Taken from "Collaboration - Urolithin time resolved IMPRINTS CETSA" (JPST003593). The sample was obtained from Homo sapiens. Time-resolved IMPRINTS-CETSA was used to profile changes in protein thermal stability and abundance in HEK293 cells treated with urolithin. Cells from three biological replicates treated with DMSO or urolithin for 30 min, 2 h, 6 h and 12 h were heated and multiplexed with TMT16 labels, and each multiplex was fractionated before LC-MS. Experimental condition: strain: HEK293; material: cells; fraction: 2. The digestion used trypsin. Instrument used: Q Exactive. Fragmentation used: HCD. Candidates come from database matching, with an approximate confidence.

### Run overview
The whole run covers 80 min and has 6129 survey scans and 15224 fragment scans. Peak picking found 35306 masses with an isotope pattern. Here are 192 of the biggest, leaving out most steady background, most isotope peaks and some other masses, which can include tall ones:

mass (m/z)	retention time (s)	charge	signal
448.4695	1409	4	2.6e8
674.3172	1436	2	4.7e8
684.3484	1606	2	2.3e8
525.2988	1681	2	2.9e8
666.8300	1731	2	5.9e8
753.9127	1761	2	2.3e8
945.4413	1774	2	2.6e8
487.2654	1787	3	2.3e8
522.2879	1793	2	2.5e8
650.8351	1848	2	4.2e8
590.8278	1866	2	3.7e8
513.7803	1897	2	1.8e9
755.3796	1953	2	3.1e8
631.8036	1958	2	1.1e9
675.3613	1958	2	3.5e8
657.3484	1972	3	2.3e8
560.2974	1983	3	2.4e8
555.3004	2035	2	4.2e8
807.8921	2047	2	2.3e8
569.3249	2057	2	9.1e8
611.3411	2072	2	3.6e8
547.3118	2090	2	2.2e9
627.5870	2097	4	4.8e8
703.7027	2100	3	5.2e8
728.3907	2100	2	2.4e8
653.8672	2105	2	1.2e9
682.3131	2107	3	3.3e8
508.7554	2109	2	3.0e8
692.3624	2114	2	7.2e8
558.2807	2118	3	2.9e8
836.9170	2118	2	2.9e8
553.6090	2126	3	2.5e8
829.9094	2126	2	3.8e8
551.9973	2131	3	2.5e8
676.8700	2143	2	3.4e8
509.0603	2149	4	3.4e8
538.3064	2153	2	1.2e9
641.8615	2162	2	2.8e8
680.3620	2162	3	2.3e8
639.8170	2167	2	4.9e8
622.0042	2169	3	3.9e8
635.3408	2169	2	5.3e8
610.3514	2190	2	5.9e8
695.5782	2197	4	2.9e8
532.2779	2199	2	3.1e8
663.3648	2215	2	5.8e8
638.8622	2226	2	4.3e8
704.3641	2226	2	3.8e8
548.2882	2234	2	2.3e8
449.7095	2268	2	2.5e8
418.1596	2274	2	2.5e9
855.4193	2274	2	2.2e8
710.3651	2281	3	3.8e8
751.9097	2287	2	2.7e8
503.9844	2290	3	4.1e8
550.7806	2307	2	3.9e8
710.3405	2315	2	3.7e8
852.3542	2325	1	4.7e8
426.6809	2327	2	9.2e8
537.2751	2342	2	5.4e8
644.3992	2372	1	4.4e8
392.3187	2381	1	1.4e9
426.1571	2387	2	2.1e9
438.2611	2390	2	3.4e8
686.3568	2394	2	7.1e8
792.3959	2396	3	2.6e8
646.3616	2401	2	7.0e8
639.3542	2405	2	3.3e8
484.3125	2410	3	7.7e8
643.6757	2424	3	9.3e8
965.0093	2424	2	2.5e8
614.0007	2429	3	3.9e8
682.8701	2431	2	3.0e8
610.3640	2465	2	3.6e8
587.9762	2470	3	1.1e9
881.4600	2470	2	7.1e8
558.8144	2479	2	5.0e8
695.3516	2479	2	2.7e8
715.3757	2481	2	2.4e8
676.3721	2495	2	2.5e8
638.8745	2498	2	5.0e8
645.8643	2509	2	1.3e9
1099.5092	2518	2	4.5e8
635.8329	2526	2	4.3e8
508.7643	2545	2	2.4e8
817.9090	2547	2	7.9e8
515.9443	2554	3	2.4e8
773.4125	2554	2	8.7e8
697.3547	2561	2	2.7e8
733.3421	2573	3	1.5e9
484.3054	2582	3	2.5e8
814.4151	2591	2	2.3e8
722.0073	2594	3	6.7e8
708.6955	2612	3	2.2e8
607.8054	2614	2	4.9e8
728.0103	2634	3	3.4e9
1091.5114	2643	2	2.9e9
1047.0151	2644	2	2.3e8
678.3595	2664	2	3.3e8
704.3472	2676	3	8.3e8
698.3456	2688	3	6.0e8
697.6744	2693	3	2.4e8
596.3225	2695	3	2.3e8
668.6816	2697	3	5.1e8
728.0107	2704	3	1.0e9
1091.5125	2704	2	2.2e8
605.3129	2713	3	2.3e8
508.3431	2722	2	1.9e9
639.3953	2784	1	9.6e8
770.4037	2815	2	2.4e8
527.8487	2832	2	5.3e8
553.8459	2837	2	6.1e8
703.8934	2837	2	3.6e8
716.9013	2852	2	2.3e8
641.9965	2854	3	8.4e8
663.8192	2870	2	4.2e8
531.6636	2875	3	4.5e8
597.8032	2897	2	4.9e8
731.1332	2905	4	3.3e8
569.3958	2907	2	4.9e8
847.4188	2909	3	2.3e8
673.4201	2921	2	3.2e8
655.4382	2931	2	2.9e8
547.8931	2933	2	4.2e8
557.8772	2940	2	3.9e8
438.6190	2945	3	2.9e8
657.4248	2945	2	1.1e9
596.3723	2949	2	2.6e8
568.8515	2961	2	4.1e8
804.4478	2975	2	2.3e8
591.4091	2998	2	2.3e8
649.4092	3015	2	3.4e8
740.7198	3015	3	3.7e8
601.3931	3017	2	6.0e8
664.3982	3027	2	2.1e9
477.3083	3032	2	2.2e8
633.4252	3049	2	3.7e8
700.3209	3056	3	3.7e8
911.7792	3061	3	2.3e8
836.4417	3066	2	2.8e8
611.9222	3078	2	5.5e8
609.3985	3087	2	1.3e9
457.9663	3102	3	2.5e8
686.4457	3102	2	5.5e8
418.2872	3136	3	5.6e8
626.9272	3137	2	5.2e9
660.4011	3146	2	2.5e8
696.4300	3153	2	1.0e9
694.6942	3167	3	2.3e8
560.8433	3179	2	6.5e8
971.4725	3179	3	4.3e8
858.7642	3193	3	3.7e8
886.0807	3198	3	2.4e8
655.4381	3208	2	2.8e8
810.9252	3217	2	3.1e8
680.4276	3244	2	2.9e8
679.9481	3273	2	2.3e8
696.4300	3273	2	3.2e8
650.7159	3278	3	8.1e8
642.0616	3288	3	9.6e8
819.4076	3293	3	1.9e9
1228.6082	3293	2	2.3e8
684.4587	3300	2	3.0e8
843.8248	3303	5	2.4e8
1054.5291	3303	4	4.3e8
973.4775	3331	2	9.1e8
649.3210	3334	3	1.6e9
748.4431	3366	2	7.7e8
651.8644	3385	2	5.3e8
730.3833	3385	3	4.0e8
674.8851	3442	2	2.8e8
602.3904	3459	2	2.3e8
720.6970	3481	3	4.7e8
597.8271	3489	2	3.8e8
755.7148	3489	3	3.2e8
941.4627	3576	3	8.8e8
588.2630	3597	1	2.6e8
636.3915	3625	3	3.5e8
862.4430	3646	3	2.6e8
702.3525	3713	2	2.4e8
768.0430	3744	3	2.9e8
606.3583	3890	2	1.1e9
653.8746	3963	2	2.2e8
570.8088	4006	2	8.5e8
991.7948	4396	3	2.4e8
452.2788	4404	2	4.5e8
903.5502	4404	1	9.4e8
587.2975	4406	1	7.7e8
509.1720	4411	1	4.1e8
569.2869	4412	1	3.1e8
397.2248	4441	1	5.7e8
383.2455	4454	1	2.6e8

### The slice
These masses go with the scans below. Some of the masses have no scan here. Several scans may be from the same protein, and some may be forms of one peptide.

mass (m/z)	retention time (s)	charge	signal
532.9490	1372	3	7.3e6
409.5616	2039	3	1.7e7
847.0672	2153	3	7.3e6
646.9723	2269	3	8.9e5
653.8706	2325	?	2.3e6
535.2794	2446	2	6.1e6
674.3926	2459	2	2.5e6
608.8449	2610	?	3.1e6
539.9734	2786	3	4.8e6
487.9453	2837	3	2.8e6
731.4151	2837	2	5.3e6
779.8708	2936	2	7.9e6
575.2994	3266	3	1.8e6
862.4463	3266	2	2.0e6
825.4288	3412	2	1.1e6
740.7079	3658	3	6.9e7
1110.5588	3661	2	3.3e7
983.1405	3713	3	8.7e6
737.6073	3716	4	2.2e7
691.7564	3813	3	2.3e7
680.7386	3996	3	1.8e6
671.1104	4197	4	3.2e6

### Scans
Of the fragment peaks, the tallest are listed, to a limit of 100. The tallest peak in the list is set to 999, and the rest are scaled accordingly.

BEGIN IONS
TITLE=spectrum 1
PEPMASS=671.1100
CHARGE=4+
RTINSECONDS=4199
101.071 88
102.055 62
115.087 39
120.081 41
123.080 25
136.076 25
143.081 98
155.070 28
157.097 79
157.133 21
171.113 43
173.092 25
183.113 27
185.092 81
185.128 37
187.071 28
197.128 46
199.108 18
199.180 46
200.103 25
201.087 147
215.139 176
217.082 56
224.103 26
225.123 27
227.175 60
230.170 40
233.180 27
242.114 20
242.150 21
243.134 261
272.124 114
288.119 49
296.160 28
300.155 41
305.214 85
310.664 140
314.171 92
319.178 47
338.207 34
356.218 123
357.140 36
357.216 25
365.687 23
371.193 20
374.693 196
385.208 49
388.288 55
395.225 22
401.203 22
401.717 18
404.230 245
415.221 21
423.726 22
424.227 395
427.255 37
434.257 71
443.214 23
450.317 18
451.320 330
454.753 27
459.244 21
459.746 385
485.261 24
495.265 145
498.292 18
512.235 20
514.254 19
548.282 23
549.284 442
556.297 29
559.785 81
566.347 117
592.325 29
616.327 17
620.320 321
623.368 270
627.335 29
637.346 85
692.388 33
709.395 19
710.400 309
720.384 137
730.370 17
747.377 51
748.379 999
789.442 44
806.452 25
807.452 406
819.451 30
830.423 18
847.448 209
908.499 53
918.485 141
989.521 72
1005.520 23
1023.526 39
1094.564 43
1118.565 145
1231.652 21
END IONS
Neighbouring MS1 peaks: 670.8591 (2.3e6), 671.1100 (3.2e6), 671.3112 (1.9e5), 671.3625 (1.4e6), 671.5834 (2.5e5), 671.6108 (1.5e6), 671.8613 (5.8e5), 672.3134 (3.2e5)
What each peak is: none
Ranking: unknown

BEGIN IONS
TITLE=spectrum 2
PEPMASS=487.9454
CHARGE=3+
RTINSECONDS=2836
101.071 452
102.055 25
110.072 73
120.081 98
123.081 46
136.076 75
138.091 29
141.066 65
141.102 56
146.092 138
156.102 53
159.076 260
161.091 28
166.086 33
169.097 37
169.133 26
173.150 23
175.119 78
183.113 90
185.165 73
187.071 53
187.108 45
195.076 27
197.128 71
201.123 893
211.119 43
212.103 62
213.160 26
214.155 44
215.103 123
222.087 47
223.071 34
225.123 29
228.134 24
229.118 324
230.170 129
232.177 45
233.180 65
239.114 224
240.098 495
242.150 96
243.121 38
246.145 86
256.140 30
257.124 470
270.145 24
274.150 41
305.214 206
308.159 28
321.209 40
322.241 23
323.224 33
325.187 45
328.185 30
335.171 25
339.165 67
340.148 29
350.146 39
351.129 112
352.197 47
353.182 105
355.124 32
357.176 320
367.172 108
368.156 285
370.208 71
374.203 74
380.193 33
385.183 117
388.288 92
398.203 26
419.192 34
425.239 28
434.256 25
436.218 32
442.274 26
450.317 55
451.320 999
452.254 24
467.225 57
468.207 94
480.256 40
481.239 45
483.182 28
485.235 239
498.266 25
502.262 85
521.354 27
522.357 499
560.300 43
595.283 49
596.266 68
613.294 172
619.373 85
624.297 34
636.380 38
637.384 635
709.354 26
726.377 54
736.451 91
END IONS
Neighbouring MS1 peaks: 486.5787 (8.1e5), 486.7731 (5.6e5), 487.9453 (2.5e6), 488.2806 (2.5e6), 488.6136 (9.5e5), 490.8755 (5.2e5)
What each peak is: 101.071 = imm(Q) | 159.076 = int(DA-CO) | 185.165 = int(LV-CO) | 187.071 = int(DA) | 187.108 = int(VD-CO) | 201.123 = a2+ | 213.160 = int(LV) | 214.155 = int(LQ-CO) | 215.103 = int(VD) | 229.118 = b2+ | 242.150 = int(LQ) | 257.124 = int(QQ) | 305.214 = cleaved tag | 328.185 = int(LVD) | 339.165 = b3-H2O+ | 340.148 = b3-NH3+ | 357.176 = b3+ | 370.208 = int(LQQ) | 385.183 = int(QQQ) | 451.320 = y1+ | 467.225 = b4-H2O+ | 468.207 = b4-NH3+ | 485.235 = b4+ | 498.266 = int(LQQQ) | 522.357 = y2+ | 595.283 = b5-H2O+ | 596.266 = b5-NH3+ | 613.294 = b5+ | 619.373 = y3-H2O+ | 637.384 = y3+ | 709.354 = b6-NH3+ | 726.377 = b6+ | 736.451 = y4+
Ranking:
1) DLQQQLVDAK(+304.21): 99%
Source protein: Alpha-taxilin (TXLNA, P40222)

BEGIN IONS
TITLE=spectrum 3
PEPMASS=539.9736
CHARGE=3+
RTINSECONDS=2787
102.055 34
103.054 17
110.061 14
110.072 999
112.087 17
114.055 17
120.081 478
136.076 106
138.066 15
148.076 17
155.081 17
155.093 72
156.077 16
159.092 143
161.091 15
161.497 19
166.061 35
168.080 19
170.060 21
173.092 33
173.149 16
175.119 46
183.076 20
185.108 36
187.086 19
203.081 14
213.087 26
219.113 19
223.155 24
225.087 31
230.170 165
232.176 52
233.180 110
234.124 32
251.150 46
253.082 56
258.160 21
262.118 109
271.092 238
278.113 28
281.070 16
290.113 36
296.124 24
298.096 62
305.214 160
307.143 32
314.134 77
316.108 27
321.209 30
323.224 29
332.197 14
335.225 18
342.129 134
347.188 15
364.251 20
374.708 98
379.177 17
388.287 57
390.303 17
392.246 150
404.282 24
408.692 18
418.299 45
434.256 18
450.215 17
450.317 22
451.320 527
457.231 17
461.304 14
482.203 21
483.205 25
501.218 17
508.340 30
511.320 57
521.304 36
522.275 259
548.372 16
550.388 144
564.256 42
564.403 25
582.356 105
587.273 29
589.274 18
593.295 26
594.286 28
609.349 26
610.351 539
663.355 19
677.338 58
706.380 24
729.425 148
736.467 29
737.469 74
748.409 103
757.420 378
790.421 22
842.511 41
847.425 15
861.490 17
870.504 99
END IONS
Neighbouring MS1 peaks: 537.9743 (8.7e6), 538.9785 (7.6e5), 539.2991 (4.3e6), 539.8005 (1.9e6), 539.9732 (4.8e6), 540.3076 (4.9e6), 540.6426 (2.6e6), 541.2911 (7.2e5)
What each peak is: 110.072 = imm(H) | 120.081 = imm(F) | 219.113 = int(FA) | 223.155 = int(LH-CO) | 251.150 = int(LH) | 298.096 = int(HC(+57.02)) | 305.214 = cleaved tag | 332.197 = int(AFL) | 364.251 = a1+ | 374.708 = y3++ | 392.246 = b1+ | 451.320 = y1+ | 511.320 = a2+ | 521.304 = b2-H2O+ | 582.356 = a3+ | 610.351 = b3+ | 729.425 = a4+ | 748.409 = y3+ | 757.420 = b4+ | 842.511 = a5+ | 861.490 = y4+ | 870.504 = b5+
Ranking:
1) (+304.21)-SFAFLHC(+57.02)K(+304.21): 85%
Source protein: Transcription elongation factor SPT5 (SUPT5H, O00267)

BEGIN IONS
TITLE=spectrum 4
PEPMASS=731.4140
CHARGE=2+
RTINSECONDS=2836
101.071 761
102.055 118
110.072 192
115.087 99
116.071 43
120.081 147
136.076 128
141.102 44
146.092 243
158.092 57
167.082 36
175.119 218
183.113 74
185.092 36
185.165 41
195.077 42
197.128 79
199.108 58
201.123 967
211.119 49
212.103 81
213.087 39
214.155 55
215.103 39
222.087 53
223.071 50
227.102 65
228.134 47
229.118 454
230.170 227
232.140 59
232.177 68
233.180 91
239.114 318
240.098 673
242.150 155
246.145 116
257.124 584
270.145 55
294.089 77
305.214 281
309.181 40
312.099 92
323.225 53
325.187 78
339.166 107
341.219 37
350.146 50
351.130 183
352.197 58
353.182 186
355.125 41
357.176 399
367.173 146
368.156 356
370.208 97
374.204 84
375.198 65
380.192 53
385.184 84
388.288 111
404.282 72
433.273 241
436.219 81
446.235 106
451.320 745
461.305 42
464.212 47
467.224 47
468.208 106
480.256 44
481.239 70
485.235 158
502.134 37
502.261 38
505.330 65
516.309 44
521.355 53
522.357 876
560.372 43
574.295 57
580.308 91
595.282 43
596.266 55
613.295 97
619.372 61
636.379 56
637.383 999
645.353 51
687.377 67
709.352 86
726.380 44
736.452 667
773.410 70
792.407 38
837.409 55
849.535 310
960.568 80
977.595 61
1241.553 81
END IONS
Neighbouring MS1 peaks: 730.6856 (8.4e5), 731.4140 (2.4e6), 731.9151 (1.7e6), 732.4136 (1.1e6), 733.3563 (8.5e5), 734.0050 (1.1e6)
The same neutral mass as scan 2, in a different charge state and at about the same time. Recurring here: scan 2's b3+, b4+, b5+, b6+, y1+, y2+, y3+ and y4+.
What each peak is: 101.071 = imm(Q) | 201.123 = a2+ | 214.155 = int(LQ-CO) | 215.103 = int(VD) | 229.118 = b2+ | 242.150 = int(LQ) | 257.124 = int(QQ) | 305.214 = cleaved tag | 339.166 = b3-H2O+ | 341.219 = int(QLV) | 357.176 = b3+ | 370.208 = int(LQQ) | 385.184 = int(QQQ) | 451.320 = y1+ | 467.224 = b4-H2O+ | 468.208 = b4-NH3+ | 485.235 = b4+ | 505.330 = y2-NH3+ | 522.357 = y2+ | 595.282 = b5-H2O+ | 596.266 = b5-NH3+ | 613.295 = b5+ | 619.372 = y3-H2O+ | 637.383 = y3+ | 709.352 = b6-NH3+ | 726.380 = b6+ | 736.452 = y4+ | 849.535 = y5+ | 960.568 = y6-NH3+ | 977.595 = y6+
Ranking:
1) DLQQQLVDAK(+304.21): 99%
Source protein: Alpha-taxilin (TXLNA, P40222)

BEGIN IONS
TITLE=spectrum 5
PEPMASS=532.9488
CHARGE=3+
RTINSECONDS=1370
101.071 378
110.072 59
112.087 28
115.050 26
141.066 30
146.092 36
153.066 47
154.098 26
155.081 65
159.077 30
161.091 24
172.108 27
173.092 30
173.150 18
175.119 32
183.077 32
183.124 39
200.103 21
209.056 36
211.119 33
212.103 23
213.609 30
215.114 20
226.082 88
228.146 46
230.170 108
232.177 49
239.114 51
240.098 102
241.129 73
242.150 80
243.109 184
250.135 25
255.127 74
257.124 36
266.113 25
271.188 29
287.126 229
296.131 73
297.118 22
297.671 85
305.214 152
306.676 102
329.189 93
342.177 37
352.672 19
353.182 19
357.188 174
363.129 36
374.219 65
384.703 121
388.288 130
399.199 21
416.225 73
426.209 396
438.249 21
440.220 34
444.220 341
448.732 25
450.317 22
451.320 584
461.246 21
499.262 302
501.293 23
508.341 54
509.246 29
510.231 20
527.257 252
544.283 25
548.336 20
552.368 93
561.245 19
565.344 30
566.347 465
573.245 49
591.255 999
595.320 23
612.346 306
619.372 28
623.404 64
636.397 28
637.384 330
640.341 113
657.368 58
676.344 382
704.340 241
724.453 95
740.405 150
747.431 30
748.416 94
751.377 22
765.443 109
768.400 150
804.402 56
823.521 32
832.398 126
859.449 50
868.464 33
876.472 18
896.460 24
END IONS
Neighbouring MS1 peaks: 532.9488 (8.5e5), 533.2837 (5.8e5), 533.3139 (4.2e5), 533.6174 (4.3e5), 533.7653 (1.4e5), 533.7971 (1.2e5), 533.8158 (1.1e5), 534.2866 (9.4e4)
What each peak is: 101.071 = imm(Q) | 112.087 = imm(R-NH3) | 172.108 = int(QA-CO) | 200.103 = int(QA) | 211.119 = b2-NH3+ | 213.609 = b4-H2O++ | 228.146 = b2+ | 242.150 = int(LQ) | 257.124 = int(QQ) | 287.126 = b5-H2O++ | 296.131 = b5++ | 305.214 = cleaved tag | 329.189 = a3+ | 352.672 = b6++ | 357.188 = b3+ | 374.219 = y4-H2O++ | 416.225 = a4+ | 426.209 = b4-H2O+ | 438.249 = y5-H2O++ | 444.220 = b4+ | 451.320 = y1+ | 527.257 = b5-CH4SO+ | 548.336 = y2-H2O+ | 566.347 = y2+ | 573.245 = b5-H2O+ | 591.255 = b5+ | 619.372 = y3-H2O+ | 637.384 = y3+ | 640.341 = b6-CH4SO+ | 676.344 = y9-H2O++ | 704.340 = b6+ | 747.431 = y4-H2O+ | 748.416 = y4-NH3+ | 765.443 = y4+ | 768.400 = b7-CH4SO+ | 804.402 = a7+ | 832.398 = b7+ | 876.472 = y5-NH3+ | 896.460 = b8-CH4SO+
Ranking:
1) RAESM(+15.99)LQQADK(+304.21): 99%
Source protein: Plastin-3 (PLS3, P13797)

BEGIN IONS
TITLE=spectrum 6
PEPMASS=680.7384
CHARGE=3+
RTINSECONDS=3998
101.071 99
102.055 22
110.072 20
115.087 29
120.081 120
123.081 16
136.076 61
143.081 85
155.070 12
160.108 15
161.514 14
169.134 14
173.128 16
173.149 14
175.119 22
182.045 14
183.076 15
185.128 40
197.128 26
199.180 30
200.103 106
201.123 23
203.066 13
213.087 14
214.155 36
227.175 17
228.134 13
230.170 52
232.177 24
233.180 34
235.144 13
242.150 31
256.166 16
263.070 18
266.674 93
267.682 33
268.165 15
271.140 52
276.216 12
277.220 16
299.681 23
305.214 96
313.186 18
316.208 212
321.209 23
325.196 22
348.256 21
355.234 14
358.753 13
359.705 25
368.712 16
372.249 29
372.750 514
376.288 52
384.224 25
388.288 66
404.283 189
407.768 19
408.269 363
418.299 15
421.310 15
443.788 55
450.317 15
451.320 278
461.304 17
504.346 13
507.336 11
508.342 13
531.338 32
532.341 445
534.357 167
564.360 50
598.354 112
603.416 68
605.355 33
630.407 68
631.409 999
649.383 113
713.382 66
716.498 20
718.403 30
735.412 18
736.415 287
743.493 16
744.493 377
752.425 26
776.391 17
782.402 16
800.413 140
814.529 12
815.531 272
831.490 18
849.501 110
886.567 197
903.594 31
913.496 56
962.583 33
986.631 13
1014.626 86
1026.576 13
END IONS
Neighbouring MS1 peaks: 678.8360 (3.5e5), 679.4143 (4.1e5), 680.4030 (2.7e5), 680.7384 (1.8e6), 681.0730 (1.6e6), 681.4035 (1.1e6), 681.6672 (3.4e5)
What each peak is: 101.071 = imm(Q) | 115.087 = int(AA-CO) | 143.081 = int(AA) | 173.128 = int(LS-CO) | 185.128 = int(LA) | 199.180 = int(LL-CO) | 200.103 = int(AQ) | 201.123 = int(LS) | 203.066 = int(SD) | 214.155 = int(QL-CO) | 227.175 = int(LL) | 228.134 = int(QV) | 242.150 = int(QL) | 256.166 = int(LAA) | 263.070 = int(DM(+15.99)) | 267.682 = y2-CH4SO++ | 271.140 = int(AAQ) | 299.681 = y2++ | 305.214 = cleaved tag | 313.186 = int(AQL) | 355.234 = int(QLL) | 376.288 = a1+ | 384.224 = int(LAAQ) | 404.283 = b1+ | 451.320 = y1+ | 504.346 = a2+ | 532.341 = b2+ | 534.357 = y2-CH4SO+ | 598.354 = y2+ | 603.416 = a3+ | 631.409 = b3+ | 649.383 = y3-CH4SO+ | 713.382 = y3+ | 716.498 = a4+ | 736.415 = y4-CH4SO+ | 744.493 = b4+ | 782.402 = y4-H2O+ | 800.413 = y4+ | 815.531 = b5+ | 849.501 = y5-CH4SO+ | 886.567 = b6+ | 913.496 = y5+ | 962.583 = y6-CH4SO+ | 986.631 = a7+ | 1014.626 = b7+ | 1026.576 = y6+
Ranking:
1) (+304.21)-VQVLAAQLLSDM(+15.99)K(+304.21): 99%
Source protein: MTOR-associated protein MEAK7 (MEAK7, Q6P9B6)

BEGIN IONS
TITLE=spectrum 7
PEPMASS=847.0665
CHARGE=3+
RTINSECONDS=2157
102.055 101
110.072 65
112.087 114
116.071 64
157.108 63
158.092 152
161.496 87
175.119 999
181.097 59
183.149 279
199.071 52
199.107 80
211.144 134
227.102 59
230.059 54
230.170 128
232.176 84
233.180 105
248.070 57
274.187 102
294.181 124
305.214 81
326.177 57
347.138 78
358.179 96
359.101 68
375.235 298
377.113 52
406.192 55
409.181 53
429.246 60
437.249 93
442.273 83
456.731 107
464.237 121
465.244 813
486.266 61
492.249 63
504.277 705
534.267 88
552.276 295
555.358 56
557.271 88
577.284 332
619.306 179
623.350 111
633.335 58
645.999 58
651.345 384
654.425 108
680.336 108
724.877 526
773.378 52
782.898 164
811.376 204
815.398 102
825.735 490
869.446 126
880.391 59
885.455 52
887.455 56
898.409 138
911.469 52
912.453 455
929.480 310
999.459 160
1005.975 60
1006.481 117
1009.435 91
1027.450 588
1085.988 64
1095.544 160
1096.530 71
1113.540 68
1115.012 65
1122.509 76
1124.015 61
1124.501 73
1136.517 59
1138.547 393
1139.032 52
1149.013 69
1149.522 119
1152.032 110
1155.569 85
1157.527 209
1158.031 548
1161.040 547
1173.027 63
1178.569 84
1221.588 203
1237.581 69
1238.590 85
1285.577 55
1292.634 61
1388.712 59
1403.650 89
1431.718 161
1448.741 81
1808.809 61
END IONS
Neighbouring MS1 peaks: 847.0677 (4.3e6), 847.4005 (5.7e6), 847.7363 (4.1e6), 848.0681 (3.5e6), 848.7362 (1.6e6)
What each peak is: 102.055 = imm(E) | 112.087 = imm(R-NH3) | 157.108 = y1-H2O+ | 158.092 = y1-NH3+ | 175.119 = y1+ | 183.149 = int(PI-CO) | 199.107 = int(EP-CO) | 211.144 = int(PI) | 227.102 = int(EP) | 230.059 = int(C(+57.02)S-H2O) | 248.070 = int(C(+57.02)S) | 274.187 = y2+ | 305.214 = cleaved tag | 347.138 = int(SVC(+57.02)) | 358.179 = int(PIM(+15.99)) | 359.101 = int(C(+57.02)SE-H2O) | 375.235 = y3+ | 377.113 = int(C(+57.02)SE) | 437.249 = a1+ | 456.731 = y8-NH3++ | 465.244 = b1+ | 486.266 = y4-H2O+ | 504.277 = y4+ | 534.267 = b2-H2O+ | 552.276 = b2+ | 619.306 = y5+ | 623.350 = a3+ | 633.335 = b3-H2O+ | 651.345 = b3+ | 811.376 = b4+ | 815.398 = y7-NH3+ | 825.735 = parent-CH4SO+++ | 880.391 = b5-H2O+ | 898.409 = b5+ | 911.469 = y8-H2O+ | 912.453 = y8-NH3+ | 929.480 = y8+ | 999.459 = a6+ | 1009.435 = b6-H2O+ | 1027.450 = b6+ | 1124.501 = b7+ | 1138.547 = y10-NH3+ | 1155.569 = y10+ | 1237.581 = b8+ | 1238.590 = b8+ M+1 | 1285.577 = y11-NH3+ | 1448.741 = y13-CH4SO+
Ranking:
1) (+304.21)-C(+57.02)SVC(+57.02)SEPIM(+15.99)PEPGRDETVR: 99%
Source protein: Zyxin (ZYX, Q15942)

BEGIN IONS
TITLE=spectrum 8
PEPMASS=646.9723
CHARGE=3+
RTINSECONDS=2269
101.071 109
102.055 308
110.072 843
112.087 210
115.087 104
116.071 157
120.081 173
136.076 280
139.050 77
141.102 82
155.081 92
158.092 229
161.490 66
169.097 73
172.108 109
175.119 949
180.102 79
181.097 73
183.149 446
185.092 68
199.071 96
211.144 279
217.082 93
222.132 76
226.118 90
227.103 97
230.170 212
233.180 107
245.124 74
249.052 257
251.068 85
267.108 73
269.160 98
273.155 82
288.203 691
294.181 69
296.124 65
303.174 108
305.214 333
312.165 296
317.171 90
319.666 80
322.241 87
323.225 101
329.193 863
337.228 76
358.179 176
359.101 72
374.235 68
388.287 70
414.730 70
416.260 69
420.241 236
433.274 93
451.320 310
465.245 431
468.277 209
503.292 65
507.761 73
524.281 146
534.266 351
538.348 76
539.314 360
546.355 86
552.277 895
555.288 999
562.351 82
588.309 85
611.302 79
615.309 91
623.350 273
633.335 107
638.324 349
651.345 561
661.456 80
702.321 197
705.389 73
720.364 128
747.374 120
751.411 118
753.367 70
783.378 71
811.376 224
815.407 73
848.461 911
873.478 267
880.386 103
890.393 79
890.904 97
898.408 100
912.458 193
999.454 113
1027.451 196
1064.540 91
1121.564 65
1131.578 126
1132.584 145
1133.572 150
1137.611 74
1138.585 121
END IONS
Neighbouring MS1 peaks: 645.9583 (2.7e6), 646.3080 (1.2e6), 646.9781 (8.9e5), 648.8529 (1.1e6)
Against scan 7, the neutral mass is about 600.28 Da lighter. The peaks in common include that scan's b1+, b2+, b3+, b4+, b5+, b6+ and y1+. Shifted by that mass: scan 7's y8+ to 329.193 (y3+ here), y10+ to 555.288 (y5+ here).
What each peak is: 102.055 = imm(E) | 112.087 = imm(R-NH3) | 158.092 = y1-NH3+ | 175.119 = y1+ | 305.214 = cleaved tag | 312.165 = y3-NH3+ | 329.193 = y3+ | 358.179 = int(PIM(+15.99)) | 465.245 = b1+ | 524.281 = a2+ | 534.266 = b2-H2O+ | 552.277 = b2+ | 555.288 = y5+ | 623.350 = a3+ | 633.335 = b3-H2O+ | 638.324 = y6-CH4SO+ | 651.345 = b3+ | 702.321 = y6+ | 751.411 = y7-CH4SO+ | 783.378 = a4+ | 811.376 = b4+ | 815.407 = y7+ | 848.461 = y8-CH4SO+ | 898.408 = b5+ | 912.458 = y8+ | 999.454 = a6+ | 1027.451 = b6+ | 1064.540 = y10-CH4SO+
Ranking:
1) (+304.21)-C(+57.02)SVC(+57.02)SEPIM(+15.99)PEPGR: 99%
Source protein: Zyxin (ZYX, Q15942)

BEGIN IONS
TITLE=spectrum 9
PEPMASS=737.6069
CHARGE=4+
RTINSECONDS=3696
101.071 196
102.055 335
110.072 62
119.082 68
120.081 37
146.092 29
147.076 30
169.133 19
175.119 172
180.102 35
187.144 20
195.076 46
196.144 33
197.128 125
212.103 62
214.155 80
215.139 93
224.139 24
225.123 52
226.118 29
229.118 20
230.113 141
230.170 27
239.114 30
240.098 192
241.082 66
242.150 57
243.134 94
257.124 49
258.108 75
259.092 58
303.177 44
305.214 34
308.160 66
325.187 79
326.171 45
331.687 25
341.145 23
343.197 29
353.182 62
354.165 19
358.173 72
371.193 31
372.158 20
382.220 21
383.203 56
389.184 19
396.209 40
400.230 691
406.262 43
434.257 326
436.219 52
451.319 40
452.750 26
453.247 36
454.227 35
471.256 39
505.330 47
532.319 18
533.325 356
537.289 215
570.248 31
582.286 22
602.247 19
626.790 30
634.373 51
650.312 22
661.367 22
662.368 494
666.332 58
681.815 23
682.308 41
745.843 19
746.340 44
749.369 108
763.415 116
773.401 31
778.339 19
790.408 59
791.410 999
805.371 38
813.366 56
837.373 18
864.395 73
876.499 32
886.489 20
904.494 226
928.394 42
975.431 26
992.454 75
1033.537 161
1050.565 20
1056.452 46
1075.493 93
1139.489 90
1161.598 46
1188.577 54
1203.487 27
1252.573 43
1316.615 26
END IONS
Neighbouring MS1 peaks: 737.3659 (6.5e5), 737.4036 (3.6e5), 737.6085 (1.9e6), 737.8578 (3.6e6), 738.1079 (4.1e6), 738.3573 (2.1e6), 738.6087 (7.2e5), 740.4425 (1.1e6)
What each peak is: 101.071 = imm(Q) | 102.055 = imm(E) | 110.072 = imm(H) | 175.119 = y1+ | 187.144 = int(LT-CO) | 197.128 = int(LT-H2O) | 212.103 = int(TQ-H2O) | 214.155 = int(QL-CO) | 215.139 = int(LT) | 225.123 = int(EL-H2O) | 226.118 = int(PQ) | 229.118 = int(VE) | 230.113 = int(TQ) | 240.098 = int(EQ-H2O) | 241.082 = int(EE-H2O) | 242.150 = int(QL) | 243.134 = int(EL) | 257.124 = int(QQ) | 258.108 = int(EQ) | 259.092 = int(EE) | 303.177 = y2+ | 305.214 = cleaved tag | 325.187 = int(QLT-H2O) | 343.197 = int(QLT) | 353.182 = int(LEQ-H2O) | 358.173 = int(TQQ) | 371.193 = int(LEQ) | 382.220 = y3-H2O+ | 383.203 = y3-NH3+ | 389.184 = int(QLM(+15.99)) | 400.230 = y3+ | 406.262 = a1+ | 434.257 = b1+ | 471.256 = int(QLTQ) | 505.330 = a2+ | 533.325 = b2+ | 537.289 = y4+ | 570.248 = y9-CH4SO++ | 602.247 = y9++ | 634.373 = a3+ | 662.368 = b3+ | 666.332 = y5+ | 749.369 = y6-CH4SO+ | 763.415 = a4+ | 773.401 = b4-H2O+ | 778.339 = y12-NH3++ | 791.410 = b4+ | 805.371 = y13-CH4SO++ | 813.366 = y6+ | 837.373 = y13++ | 864.395 = y7-CH4SO+ | 876.499 = a5+ | 886.489 = b5-H2O+ | 904.494 = b5+ | 928.394 = y7+ | 992.454 = y8-CH4SO+ | 1033.537 = b6+ | 1056.452 = y8+ | 1139.489 = y9-CH4SO+ | 1161.598 = b7+ | 1203.487 = y9+ | 1252.573 = y10-CH4SO+
Ranking:
1) (+304.21)-EVEELEQLTQQLM(+15.99)QDM(+15.99)EHPQR: 99%
Source protein: Zyxin (ZYX, Q15942)

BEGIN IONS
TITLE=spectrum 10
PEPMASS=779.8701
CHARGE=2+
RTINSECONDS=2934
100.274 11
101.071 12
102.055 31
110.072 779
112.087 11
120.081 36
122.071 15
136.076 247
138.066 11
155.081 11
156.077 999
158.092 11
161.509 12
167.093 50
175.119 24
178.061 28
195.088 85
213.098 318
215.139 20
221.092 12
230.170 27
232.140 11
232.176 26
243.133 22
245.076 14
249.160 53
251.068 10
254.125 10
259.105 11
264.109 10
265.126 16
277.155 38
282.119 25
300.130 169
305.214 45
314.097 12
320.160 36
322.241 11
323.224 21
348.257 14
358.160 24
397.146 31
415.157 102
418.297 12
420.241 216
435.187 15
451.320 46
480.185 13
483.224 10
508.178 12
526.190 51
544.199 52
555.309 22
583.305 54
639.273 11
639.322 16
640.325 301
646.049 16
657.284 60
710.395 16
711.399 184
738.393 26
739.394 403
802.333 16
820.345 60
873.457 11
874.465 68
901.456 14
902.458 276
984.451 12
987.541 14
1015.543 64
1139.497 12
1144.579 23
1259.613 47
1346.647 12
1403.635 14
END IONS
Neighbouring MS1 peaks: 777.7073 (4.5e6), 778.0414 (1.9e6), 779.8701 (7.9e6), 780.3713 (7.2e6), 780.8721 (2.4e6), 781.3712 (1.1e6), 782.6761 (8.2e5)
What each peak is: 102.055 = imm(E) | 110.072 = imm(H) | 136.076 = imm(Y) | 138.066 = y1-H2O+ | 156.077 = y1+ | 195.088 = y2-H2O+ | 213.098 = y2+ | 215.139 = int(LE-CO) | 221.092 = int(YG) | 243.133 = int(LE) | 245.076 = int(ED) | 249.160 = int(YL-CO) | 277.155 = int(YL) | 282.119 = y3-H2O+ | 300.130 = y3+ | 305.214 = cleaved tag | 320.160 = int(YGV) | 358.160 = int(LED) | 397.146 = y4-H2O+ | 415.157 = y4+ | 420.241 = b1+ | 483.224 = int(YGVY) | 526.190 = y5-H2O+ | 544.199 = y5+ | 555.309 = a2+ | 583.305 = b2+ | 639.273 = y6-H2O+ | 640.325 = b3+ | 657.284 = y6+ | 711.399 = a4+ | 739.394 = b4+ | 802.333 = y7-H2O+ | 820.345 = y7+ | 874.465 = a5+ | 902.458 = b5+ | 987.541 = a6+ | 1015.543 = b6+ | 1139.497 = y10+ | 1144.579 = b7+ | 1259.613 = b8+ | 1346.647 = b9+
Ranking:
1) (+304.21)-DYGVYLEDSGH: 99%
Source protein: Peroxiredoxin-4 (PRDX4, Q13162)

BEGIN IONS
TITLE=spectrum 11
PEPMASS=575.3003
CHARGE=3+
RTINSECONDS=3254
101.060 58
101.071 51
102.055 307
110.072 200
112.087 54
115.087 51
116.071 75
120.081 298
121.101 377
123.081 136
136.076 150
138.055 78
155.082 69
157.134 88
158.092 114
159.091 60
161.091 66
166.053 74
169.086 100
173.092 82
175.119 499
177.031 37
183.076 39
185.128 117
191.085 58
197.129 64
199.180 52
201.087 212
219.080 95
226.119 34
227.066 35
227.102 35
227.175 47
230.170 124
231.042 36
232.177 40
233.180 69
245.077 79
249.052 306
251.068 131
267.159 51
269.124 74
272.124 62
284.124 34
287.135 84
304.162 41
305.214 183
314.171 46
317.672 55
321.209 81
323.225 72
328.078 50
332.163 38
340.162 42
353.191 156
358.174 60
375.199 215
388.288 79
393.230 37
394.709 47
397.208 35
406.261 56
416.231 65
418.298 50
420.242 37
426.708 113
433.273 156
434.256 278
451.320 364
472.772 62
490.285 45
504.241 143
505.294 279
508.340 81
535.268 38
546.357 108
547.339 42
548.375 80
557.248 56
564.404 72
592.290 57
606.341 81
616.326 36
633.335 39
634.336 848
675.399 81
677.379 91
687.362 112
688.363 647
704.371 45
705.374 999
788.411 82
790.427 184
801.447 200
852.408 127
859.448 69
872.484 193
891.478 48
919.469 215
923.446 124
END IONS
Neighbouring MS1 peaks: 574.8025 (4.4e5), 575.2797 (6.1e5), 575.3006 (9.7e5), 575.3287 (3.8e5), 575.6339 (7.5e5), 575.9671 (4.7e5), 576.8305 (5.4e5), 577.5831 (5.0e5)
What each peak is: 102.055 = imm(E) | 112.087 = imm(R-NH3) | 157.134 = int(AL-CO) | 158.092 = y1-NH3+ | 173.092 = int(AE-CO) | 175.119 = y1+ | 183.076 = int(AE-H2O) | 185.128 = int(AL) | 191.085 = int(AM(+15.99)-CO) | 199.180 = int(LL-CO) | 201.087 = int(AE) | 219.080 = int(AM(+15.99)) | 227.175 = int(LL) | 272.124 = int(AEA) | 287.135 = y2-NH3+ | 304.162 = y2+ | 305.214 = cleaved tag | 314.171 = int(LAE) | 332.163 = int(M(+15.99)AL) | 358.174 = y3-NH3+ | 375.199 = y3+ | 406.261 = a1+ | 434.256 = b1+ | 504.241 = y4+ | 505.294 = b2+ | 606.341 = a3+ | 616.326 = b3-H2O+ | 634.336 = b3+ | 677.379 = a4+ | 687.362 = b4-H2O+ | 688.363 = y6+ | 705.374 = b4+ | 788.411 = b5-CH4SO+ | 801.447 = y7+ | 852.408 = b5+ | 859.448 = b6-CH4SO+ | 872.484 = y8+ | 923.446 = b6+
Ranking:
1) (+304.21)-EAEAM(+15.99)ALLAEAER: 99%
Source protein: Alpha-soluble NSF attachment protein (NAPA, P54920)

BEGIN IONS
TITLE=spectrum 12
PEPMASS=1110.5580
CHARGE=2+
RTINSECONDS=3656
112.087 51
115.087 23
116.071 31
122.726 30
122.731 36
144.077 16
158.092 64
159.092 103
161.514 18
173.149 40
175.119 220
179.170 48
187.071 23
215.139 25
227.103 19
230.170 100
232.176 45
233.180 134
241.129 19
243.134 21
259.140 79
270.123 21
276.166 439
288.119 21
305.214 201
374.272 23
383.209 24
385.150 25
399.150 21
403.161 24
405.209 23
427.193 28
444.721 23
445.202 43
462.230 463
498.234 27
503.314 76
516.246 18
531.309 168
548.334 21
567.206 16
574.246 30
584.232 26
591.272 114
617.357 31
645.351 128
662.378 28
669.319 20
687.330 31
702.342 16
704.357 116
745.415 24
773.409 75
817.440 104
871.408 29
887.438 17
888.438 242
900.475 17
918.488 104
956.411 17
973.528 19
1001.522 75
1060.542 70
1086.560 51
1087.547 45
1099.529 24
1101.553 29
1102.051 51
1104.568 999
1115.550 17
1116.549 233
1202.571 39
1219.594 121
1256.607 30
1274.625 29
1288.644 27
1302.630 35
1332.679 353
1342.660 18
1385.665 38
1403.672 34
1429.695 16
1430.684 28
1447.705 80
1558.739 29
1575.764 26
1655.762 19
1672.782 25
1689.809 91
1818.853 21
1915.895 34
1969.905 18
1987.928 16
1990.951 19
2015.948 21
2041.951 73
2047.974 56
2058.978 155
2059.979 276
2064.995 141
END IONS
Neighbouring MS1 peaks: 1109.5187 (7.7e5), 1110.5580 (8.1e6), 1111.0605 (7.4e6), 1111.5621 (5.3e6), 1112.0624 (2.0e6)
What each peak is: 112.087 = imm(R-NH3) | 158.092 = y1-NH3+ | 159.092 = imm(W) | 175.119 = y1+ | 187.071 = int(EG) | 215.139 = int(TL) | 243.134 = int(LE) | 259.140 = y2-NH3+ | 276.166 = y2+ | 288.119 = int(GET) | 305.214 = cleaved tag | 374.272 = a1+ | 385.150 = int(DWT-H2O) | 403.161 = int(DWT) | 405.209 = y3+ | 445.202 = y4-NH3+ | 462.230 = y4+ | 503.314 = a2+ | 516.246 = int(IDWT) | 531.309 = b2+ | 574.246 = y5-NH3+ | 591.272 = y5+ | 617.357 = a3+ | 645.351 = b3+ | 687.330 = y6-NH3+ | 704.357 = y6+ | 745.415 = a4+ | 773.409 = b4+ | 817.440 = y7+ | 871.408 = b5-NH3+ | 888.438 = b5+ | 900.475 = y8-H2O+ | 918.488 = y8+ | 973.528 = a6+ | 1001.522 = b6+ | 1086.560 = y9-H2O+ | 1087.547 = y9-NH3+ | 1099.529 = b7-NH3+ | 1101.553 = parent-H2O++ | 1102.051 = parent-NH3++ | 1104.568 = y9+ | 1116.549 = b7+ | 1202.571 = y10-NH3+ | 1219.594 = y10+ | 1274.625 = a8+ | 1302.630 = b8+ | 1332.679 = y11+ | 1385.665 = b9-H2O+ | 1403.672 = b9+ | 1429.695 = y12-H2O+ | 1430.684 = y12-NH3+ | 1447.705 = y12+ | 1558.739 = y13-NH3+ | 1575.764 = y13+ | 1672.782 = y14-NH3+ | 1689.809 = y14+ | 1818.853 = y15+
Ranking:
1) (+304.21)-PENQDIDWTLLEGETR: 99%
Source protein: Plastin-3 (PLS3, P13797)

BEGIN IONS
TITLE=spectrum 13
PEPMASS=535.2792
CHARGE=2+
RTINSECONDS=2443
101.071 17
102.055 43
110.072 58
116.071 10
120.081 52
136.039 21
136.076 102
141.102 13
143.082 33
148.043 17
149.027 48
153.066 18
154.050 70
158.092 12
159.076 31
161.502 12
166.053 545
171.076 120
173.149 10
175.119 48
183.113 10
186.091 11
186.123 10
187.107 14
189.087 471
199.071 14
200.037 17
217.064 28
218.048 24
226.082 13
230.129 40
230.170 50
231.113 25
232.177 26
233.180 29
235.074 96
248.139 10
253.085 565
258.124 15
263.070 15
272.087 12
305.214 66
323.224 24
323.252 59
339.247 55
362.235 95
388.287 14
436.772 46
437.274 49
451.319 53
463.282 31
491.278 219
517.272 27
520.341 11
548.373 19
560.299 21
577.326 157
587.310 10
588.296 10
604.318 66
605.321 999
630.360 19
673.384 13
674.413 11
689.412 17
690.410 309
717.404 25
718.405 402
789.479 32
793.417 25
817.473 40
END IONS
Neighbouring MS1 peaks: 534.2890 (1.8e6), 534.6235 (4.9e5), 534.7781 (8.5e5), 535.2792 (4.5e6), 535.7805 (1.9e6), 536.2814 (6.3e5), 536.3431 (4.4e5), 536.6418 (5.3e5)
What each peak is: 102.055 = imm(E) | 148.043 = y1-H2O+ | 166.053 = y1+ | 187.107 = int(VS) | 189.087 = y2-CH4SO+ | 235.074 = y2-H2O+ | 253.085 = y2+ | 305.214 = cleaved tag | 362.235 = b1+ | 463.282 = a2+ | 491.278 = b2+ | 577.326 = a3+ | 587.310 = b3-H2O+ | 588.296 = b3-NH3+ | 605.321 = b3+ | 690.410 = a4+ | 718.405 = b4+ | 789.479 = a5+ | 817.473 = b5+
Ranking:
1) (+304.21)-GENLVSM(+15.99): 99%
Source protein: Small nuclear ribonucleoprotein-associated proteins B and B' (SNRPB, P14678) (or a close relative)

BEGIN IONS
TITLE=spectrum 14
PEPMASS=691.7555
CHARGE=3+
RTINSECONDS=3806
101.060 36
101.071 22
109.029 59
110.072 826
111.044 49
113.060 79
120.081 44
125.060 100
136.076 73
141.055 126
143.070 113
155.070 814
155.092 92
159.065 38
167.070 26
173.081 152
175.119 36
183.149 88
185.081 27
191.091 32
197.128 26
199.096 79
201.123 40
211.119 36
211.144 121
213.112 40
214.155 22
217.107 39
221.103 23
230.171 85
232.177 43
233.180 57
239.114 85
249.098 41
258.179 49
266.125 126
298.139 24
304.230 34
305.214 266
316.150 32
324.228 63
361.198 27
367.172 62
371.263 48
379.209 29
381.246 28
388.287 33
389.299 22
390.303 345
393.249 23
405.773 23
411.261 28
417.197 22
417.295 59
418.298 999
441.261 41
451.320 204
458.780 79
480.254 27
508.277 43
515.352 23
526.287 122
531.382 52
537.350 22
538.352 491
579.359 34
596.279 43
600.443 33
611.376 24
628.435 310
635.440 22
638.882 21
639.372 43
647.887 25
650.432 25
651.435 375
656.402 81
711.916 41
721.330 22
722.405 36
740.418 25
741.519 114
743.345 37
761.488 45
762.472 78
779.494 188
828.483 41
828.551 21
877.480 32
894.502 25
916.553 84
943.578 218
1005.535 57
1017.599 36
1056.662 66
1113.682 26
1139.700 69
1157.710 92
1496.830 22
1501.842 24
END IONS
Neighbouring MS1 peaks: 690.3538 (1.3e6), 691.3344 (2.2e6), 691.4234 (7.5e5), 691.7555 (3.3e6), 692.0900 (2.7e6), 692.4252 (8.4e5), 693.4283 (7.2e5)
What each peak is: 101.071 = imm(Q) | 110.072 = imm(H) | 183.149 = int(PL-CO) | 201.123 = int(LS) | 211.119 = int(TH-CO) | 211.144 = int(PL) | 221.103 = int(TH-H2O) | 239.114 = int(TH) | 266.125 = int(HQ) | 298.139 = int(LSD-H2O) | 305.214 = cleaved tag | 316.150 = int(LSD) | 324.228 = int(PLL) | 367.172 = int(THQ) | 379.209 = int(HQI) | 381.246 = y4-H2O++ | 390.303 = a1+ | 411.261 = int(PLLS) | 417.197 = int(SDLT) | 418.298 = b1+ | 451.320 = y1+ | 458.780 = y5++ | 480.254 = int(LTHQ) | 515.352 = b2+ | 526.287 = int(PLLSD) | 538.352 = y2+ | 600.443 = a3+ | 628.435 = b3+ | 638.882 = b9-H2O++ | 639.372 = int(PLLSDL) | 647.887 = b9++ | 651.435 = y3+ | 711.916 = b10++ | 741.519 = b4+ | 761.488 = y4-H2O+ | 762.472 = y4-NH3+ | 779.494 = y4+ | 828.483 = y12++ | 828.551 = b5+ | 916.553 = y5+ | 943.578 = b6+ | 1017.599 = y6+ | 1056.662 = b7+ | 1139.700 = b8-H2O+ | 1157.710 = b8+
Ranking:
1) (+304.21)-IPLLSDLTHQISK(+304.21): 99%
Source protein: Peroxiredoxin-4 (PRDX4, Q13162)

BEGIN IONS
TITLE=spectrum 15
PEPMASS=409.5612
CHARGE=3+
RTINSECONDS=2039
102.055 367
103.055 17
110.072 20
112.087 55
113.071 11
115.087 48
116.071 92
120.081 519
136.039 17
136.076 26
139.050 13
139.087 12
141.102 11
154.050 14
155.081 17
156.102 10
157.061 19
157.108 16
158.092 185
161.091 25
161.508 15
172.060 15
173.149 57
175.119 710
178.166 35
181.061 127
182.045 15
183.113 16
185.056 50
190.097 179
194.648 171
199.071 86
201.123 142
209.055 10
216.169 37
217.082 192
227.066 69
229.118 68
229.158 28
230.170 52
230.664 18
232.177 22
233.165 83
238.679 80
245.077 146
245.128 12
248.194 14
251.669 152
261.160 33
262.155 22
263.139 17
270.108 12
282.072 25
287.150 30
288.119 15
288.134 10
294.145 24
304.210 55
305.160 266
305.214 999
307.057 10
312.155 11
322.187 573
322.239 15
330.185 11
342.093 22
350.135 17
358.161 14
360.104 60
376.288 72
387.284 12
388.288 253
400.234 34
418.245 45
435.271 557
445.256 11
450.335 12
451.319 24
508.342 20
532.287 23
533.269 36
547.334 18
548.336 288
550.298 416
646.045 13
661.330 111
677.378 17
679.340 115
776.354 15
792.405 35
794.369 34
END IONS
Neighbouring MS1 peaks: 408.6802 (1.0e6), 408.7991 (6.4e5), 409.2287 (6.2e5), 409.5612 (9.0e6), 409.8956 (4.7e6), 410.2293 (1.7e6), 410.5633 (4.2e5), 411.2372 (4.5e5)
What each peak is: 102.055 = imm(E) | 112.087 = imm(R-NH3) | 120.081 = imm(F) | 157.108 = y1-H2O+ | 158.092 = y1-NH3+ | 175.119 = y1+ | 201.123 = int(DL-CO) | 217.082 = int(DE-CO) | 227.066 = int(DE-H2O) | 229.118 = int(DL) | 233.165 = int(LF-CO) | 245.077 = int(DE) | 261.160 = int(LF) | 305.160 = y2-NH3+ | 305.214 = cleaved tag | 322.187 = y2+ | 330.185 = b3-H2O++ | 342.093 = int(DED-H2O) | 358.161 = int(EDL) | 360.104 = int(DED) | 418.245 = y3-NH3+ | 435.271 = y3+ | 532.287 = y4-H2O+ | 533.269 = y4-NH3+ | 548.336 = b2+ | 550.298 = y4+ | 661.330 = y5-H2O+ | 677.378 = b3+ | 679.340 = y5+ | 776.354 = y6-H2O+ | 792.405 = b4+ | 794.369 = y6+
Ranking:
1) K(+304.21)DEDLFR: 90%
2) (+304.21)-KDEDLFR: 10%
Too few site-determining ions to place the modification firmly.
Source protein: Barrier-to-autointegration factor (BANF1, O75531)

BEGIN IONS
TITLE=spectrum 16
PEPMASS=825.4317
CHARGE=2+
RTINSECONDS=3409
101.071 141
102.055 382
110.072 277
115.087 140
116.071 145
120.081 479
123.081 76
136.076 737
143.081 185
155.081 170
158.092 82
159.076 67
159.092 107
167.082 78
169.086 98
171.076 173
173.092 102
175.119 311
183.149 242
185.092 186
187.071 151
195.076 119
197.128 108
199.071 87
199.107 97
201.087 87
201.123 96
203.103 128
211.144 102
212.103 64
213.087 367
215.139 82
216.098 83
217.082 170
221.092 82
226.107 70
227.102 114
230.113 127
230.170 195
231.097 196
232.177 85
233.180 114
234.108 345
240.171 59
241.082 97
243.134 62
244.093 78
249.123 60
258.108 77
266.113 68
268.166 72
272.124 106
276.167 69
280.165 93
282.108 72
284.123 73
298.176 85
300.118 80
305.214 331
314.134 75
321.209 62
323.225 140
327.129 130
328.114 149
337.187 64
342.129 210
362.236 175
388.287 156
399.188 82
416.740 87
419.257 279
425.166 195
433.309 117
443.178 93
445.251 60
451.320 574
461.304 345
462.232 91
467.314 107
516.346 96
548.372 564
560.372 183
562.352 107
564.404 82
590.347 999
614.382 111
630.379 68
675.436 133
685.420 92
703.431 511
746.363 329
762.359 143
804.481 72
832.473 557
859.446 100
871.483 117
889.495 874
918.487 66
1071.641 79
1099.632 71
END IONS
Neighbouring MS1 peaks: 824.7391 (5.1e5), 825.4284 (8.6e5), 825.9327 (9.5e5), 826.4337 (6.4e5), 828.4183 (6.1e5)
What each peak is: 102.055 = imm(E) | 216.098 = y2-H2O+ | 217.082 = y2-NH3+ | 234.108 = y2+ | 266.113 = int(EGP-H2O) | 268.166 = int(GPL) | 280.165 = int(PLS-H2O) | 284.123 = int(EGP) | 298.176 = int(PLS) | 305.214 = cleaved tag | 362.236 = b1+ | 433.309 = a2+ | 461.304 = b2+ | 562.352 = a3+ | 590.347 = b3+ | 675.436 = a4+ | 685.420 = b4-H2O+ | 703.431 = b4+ | 804.481 = a5+ | 832.473 = b5+ | 871.483 = b6-H2O+ | 889.495 = b6+ | 1071.641 = a8+ | 1099.632 = b8+
Ranking:
1) (+304.21)-GVEIEGPLSTETN: 99%
Source protein: Proteasome subunit beta type-4 (PSMB4, P28070)

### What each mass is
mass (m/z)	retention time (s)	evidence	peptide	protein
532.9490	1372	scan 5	RAESM(+15.99)LQQADK(+304.21)	PLS3
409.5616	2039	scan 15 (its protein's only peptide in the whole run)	K(+304.21)DEDLFR (site uncertain)	BANF1 (rests on one peptide)
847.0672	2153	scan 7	(+304.21)-C(+57.02)SVC(+57.02)SEPIM(+15.99)PEPGRDETVR	ZYX
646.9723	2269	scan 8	(+304.21)-C(+57.02)SVC(+57.02)SEPIM(+15.99)PEPGR	ZYX
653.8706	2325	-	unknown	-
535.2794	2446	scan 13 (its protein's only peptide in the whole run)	(+304.21)-GENLVSM(+15.99)	SNRPB (or a close relative) (rests on one peptide)
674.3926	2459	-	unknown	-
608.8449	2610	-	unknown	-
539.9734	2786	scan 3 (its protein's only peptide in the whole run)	(+304.21)-SFAFLHC(+57.02)K(+304.21)	SUPT5H (rests on one peptide)
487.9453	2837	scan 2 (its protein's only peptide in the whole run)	DLQQQLVDAK(+304.21)	TXLNA (rests on one peptide)
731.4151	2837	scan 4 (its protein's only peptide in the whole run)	DLQQQLVDAK(+304.21)	TXLNA (rests on one peptide)
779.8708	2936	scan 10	(+304.21)-DYGVYLEDSGH	PRDX4
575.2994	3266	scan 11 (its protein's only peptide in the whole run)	(+304.21)-EAEAM(+15.99)ALLAEAER	NAPA (rests on one peptide)
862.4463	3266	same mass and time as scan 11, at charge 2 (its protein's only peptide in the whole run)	(+304.21)-EAEAM(+15.99)ALLAEAER	NAPA (rests on one peptide)
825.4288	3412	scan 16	(+304.21)-GVEIEGPLSTETN	PSMB4
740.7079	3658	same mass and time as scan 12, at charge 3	(+304.21)-PENQDIDWTLLEGETR	PLS3
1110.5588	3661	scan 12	(+304.21)-PENQDIDWTLLEGETR	PLS3
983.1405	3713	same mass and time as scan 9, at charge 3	(+304.21)-EVEELEQLTQQLM(+15.99)QDM(+15.99)EHPQR	ZYX
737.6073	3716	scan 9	(+304.21)-EVEELEQLTQQLM(+15.99)QDM(+15.99)EHPQR	ZYX
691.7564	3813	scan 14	(+304.21)-IPLLSDLTHQISK(+304.21)	PRDX4
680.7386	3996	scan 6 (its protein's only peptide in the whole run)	(+304.21)-VQVLAAQLLSDM(+15.99)K(+304.21)	MEAK7 (rests on one peptide)
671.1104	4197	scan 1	unknown	-

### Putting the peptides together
- Scans 5 and 12: 2 peptides of Plastin-3 (PLS3, P13797). These scans cover residues 336-346 and 383-398 of its 630 residues.
- Scans 7, 8 and 9: 3 peptides of Zyxin (ZYX, Q15942). These scans cover residues 355-375 and 504-522 of its 572 residues.
- Scans 10 and 14: 2 peptides of Peroxiredoxin-4 (PRDX4, Q13162). These scans cover residues 174-197 of its 271 residues.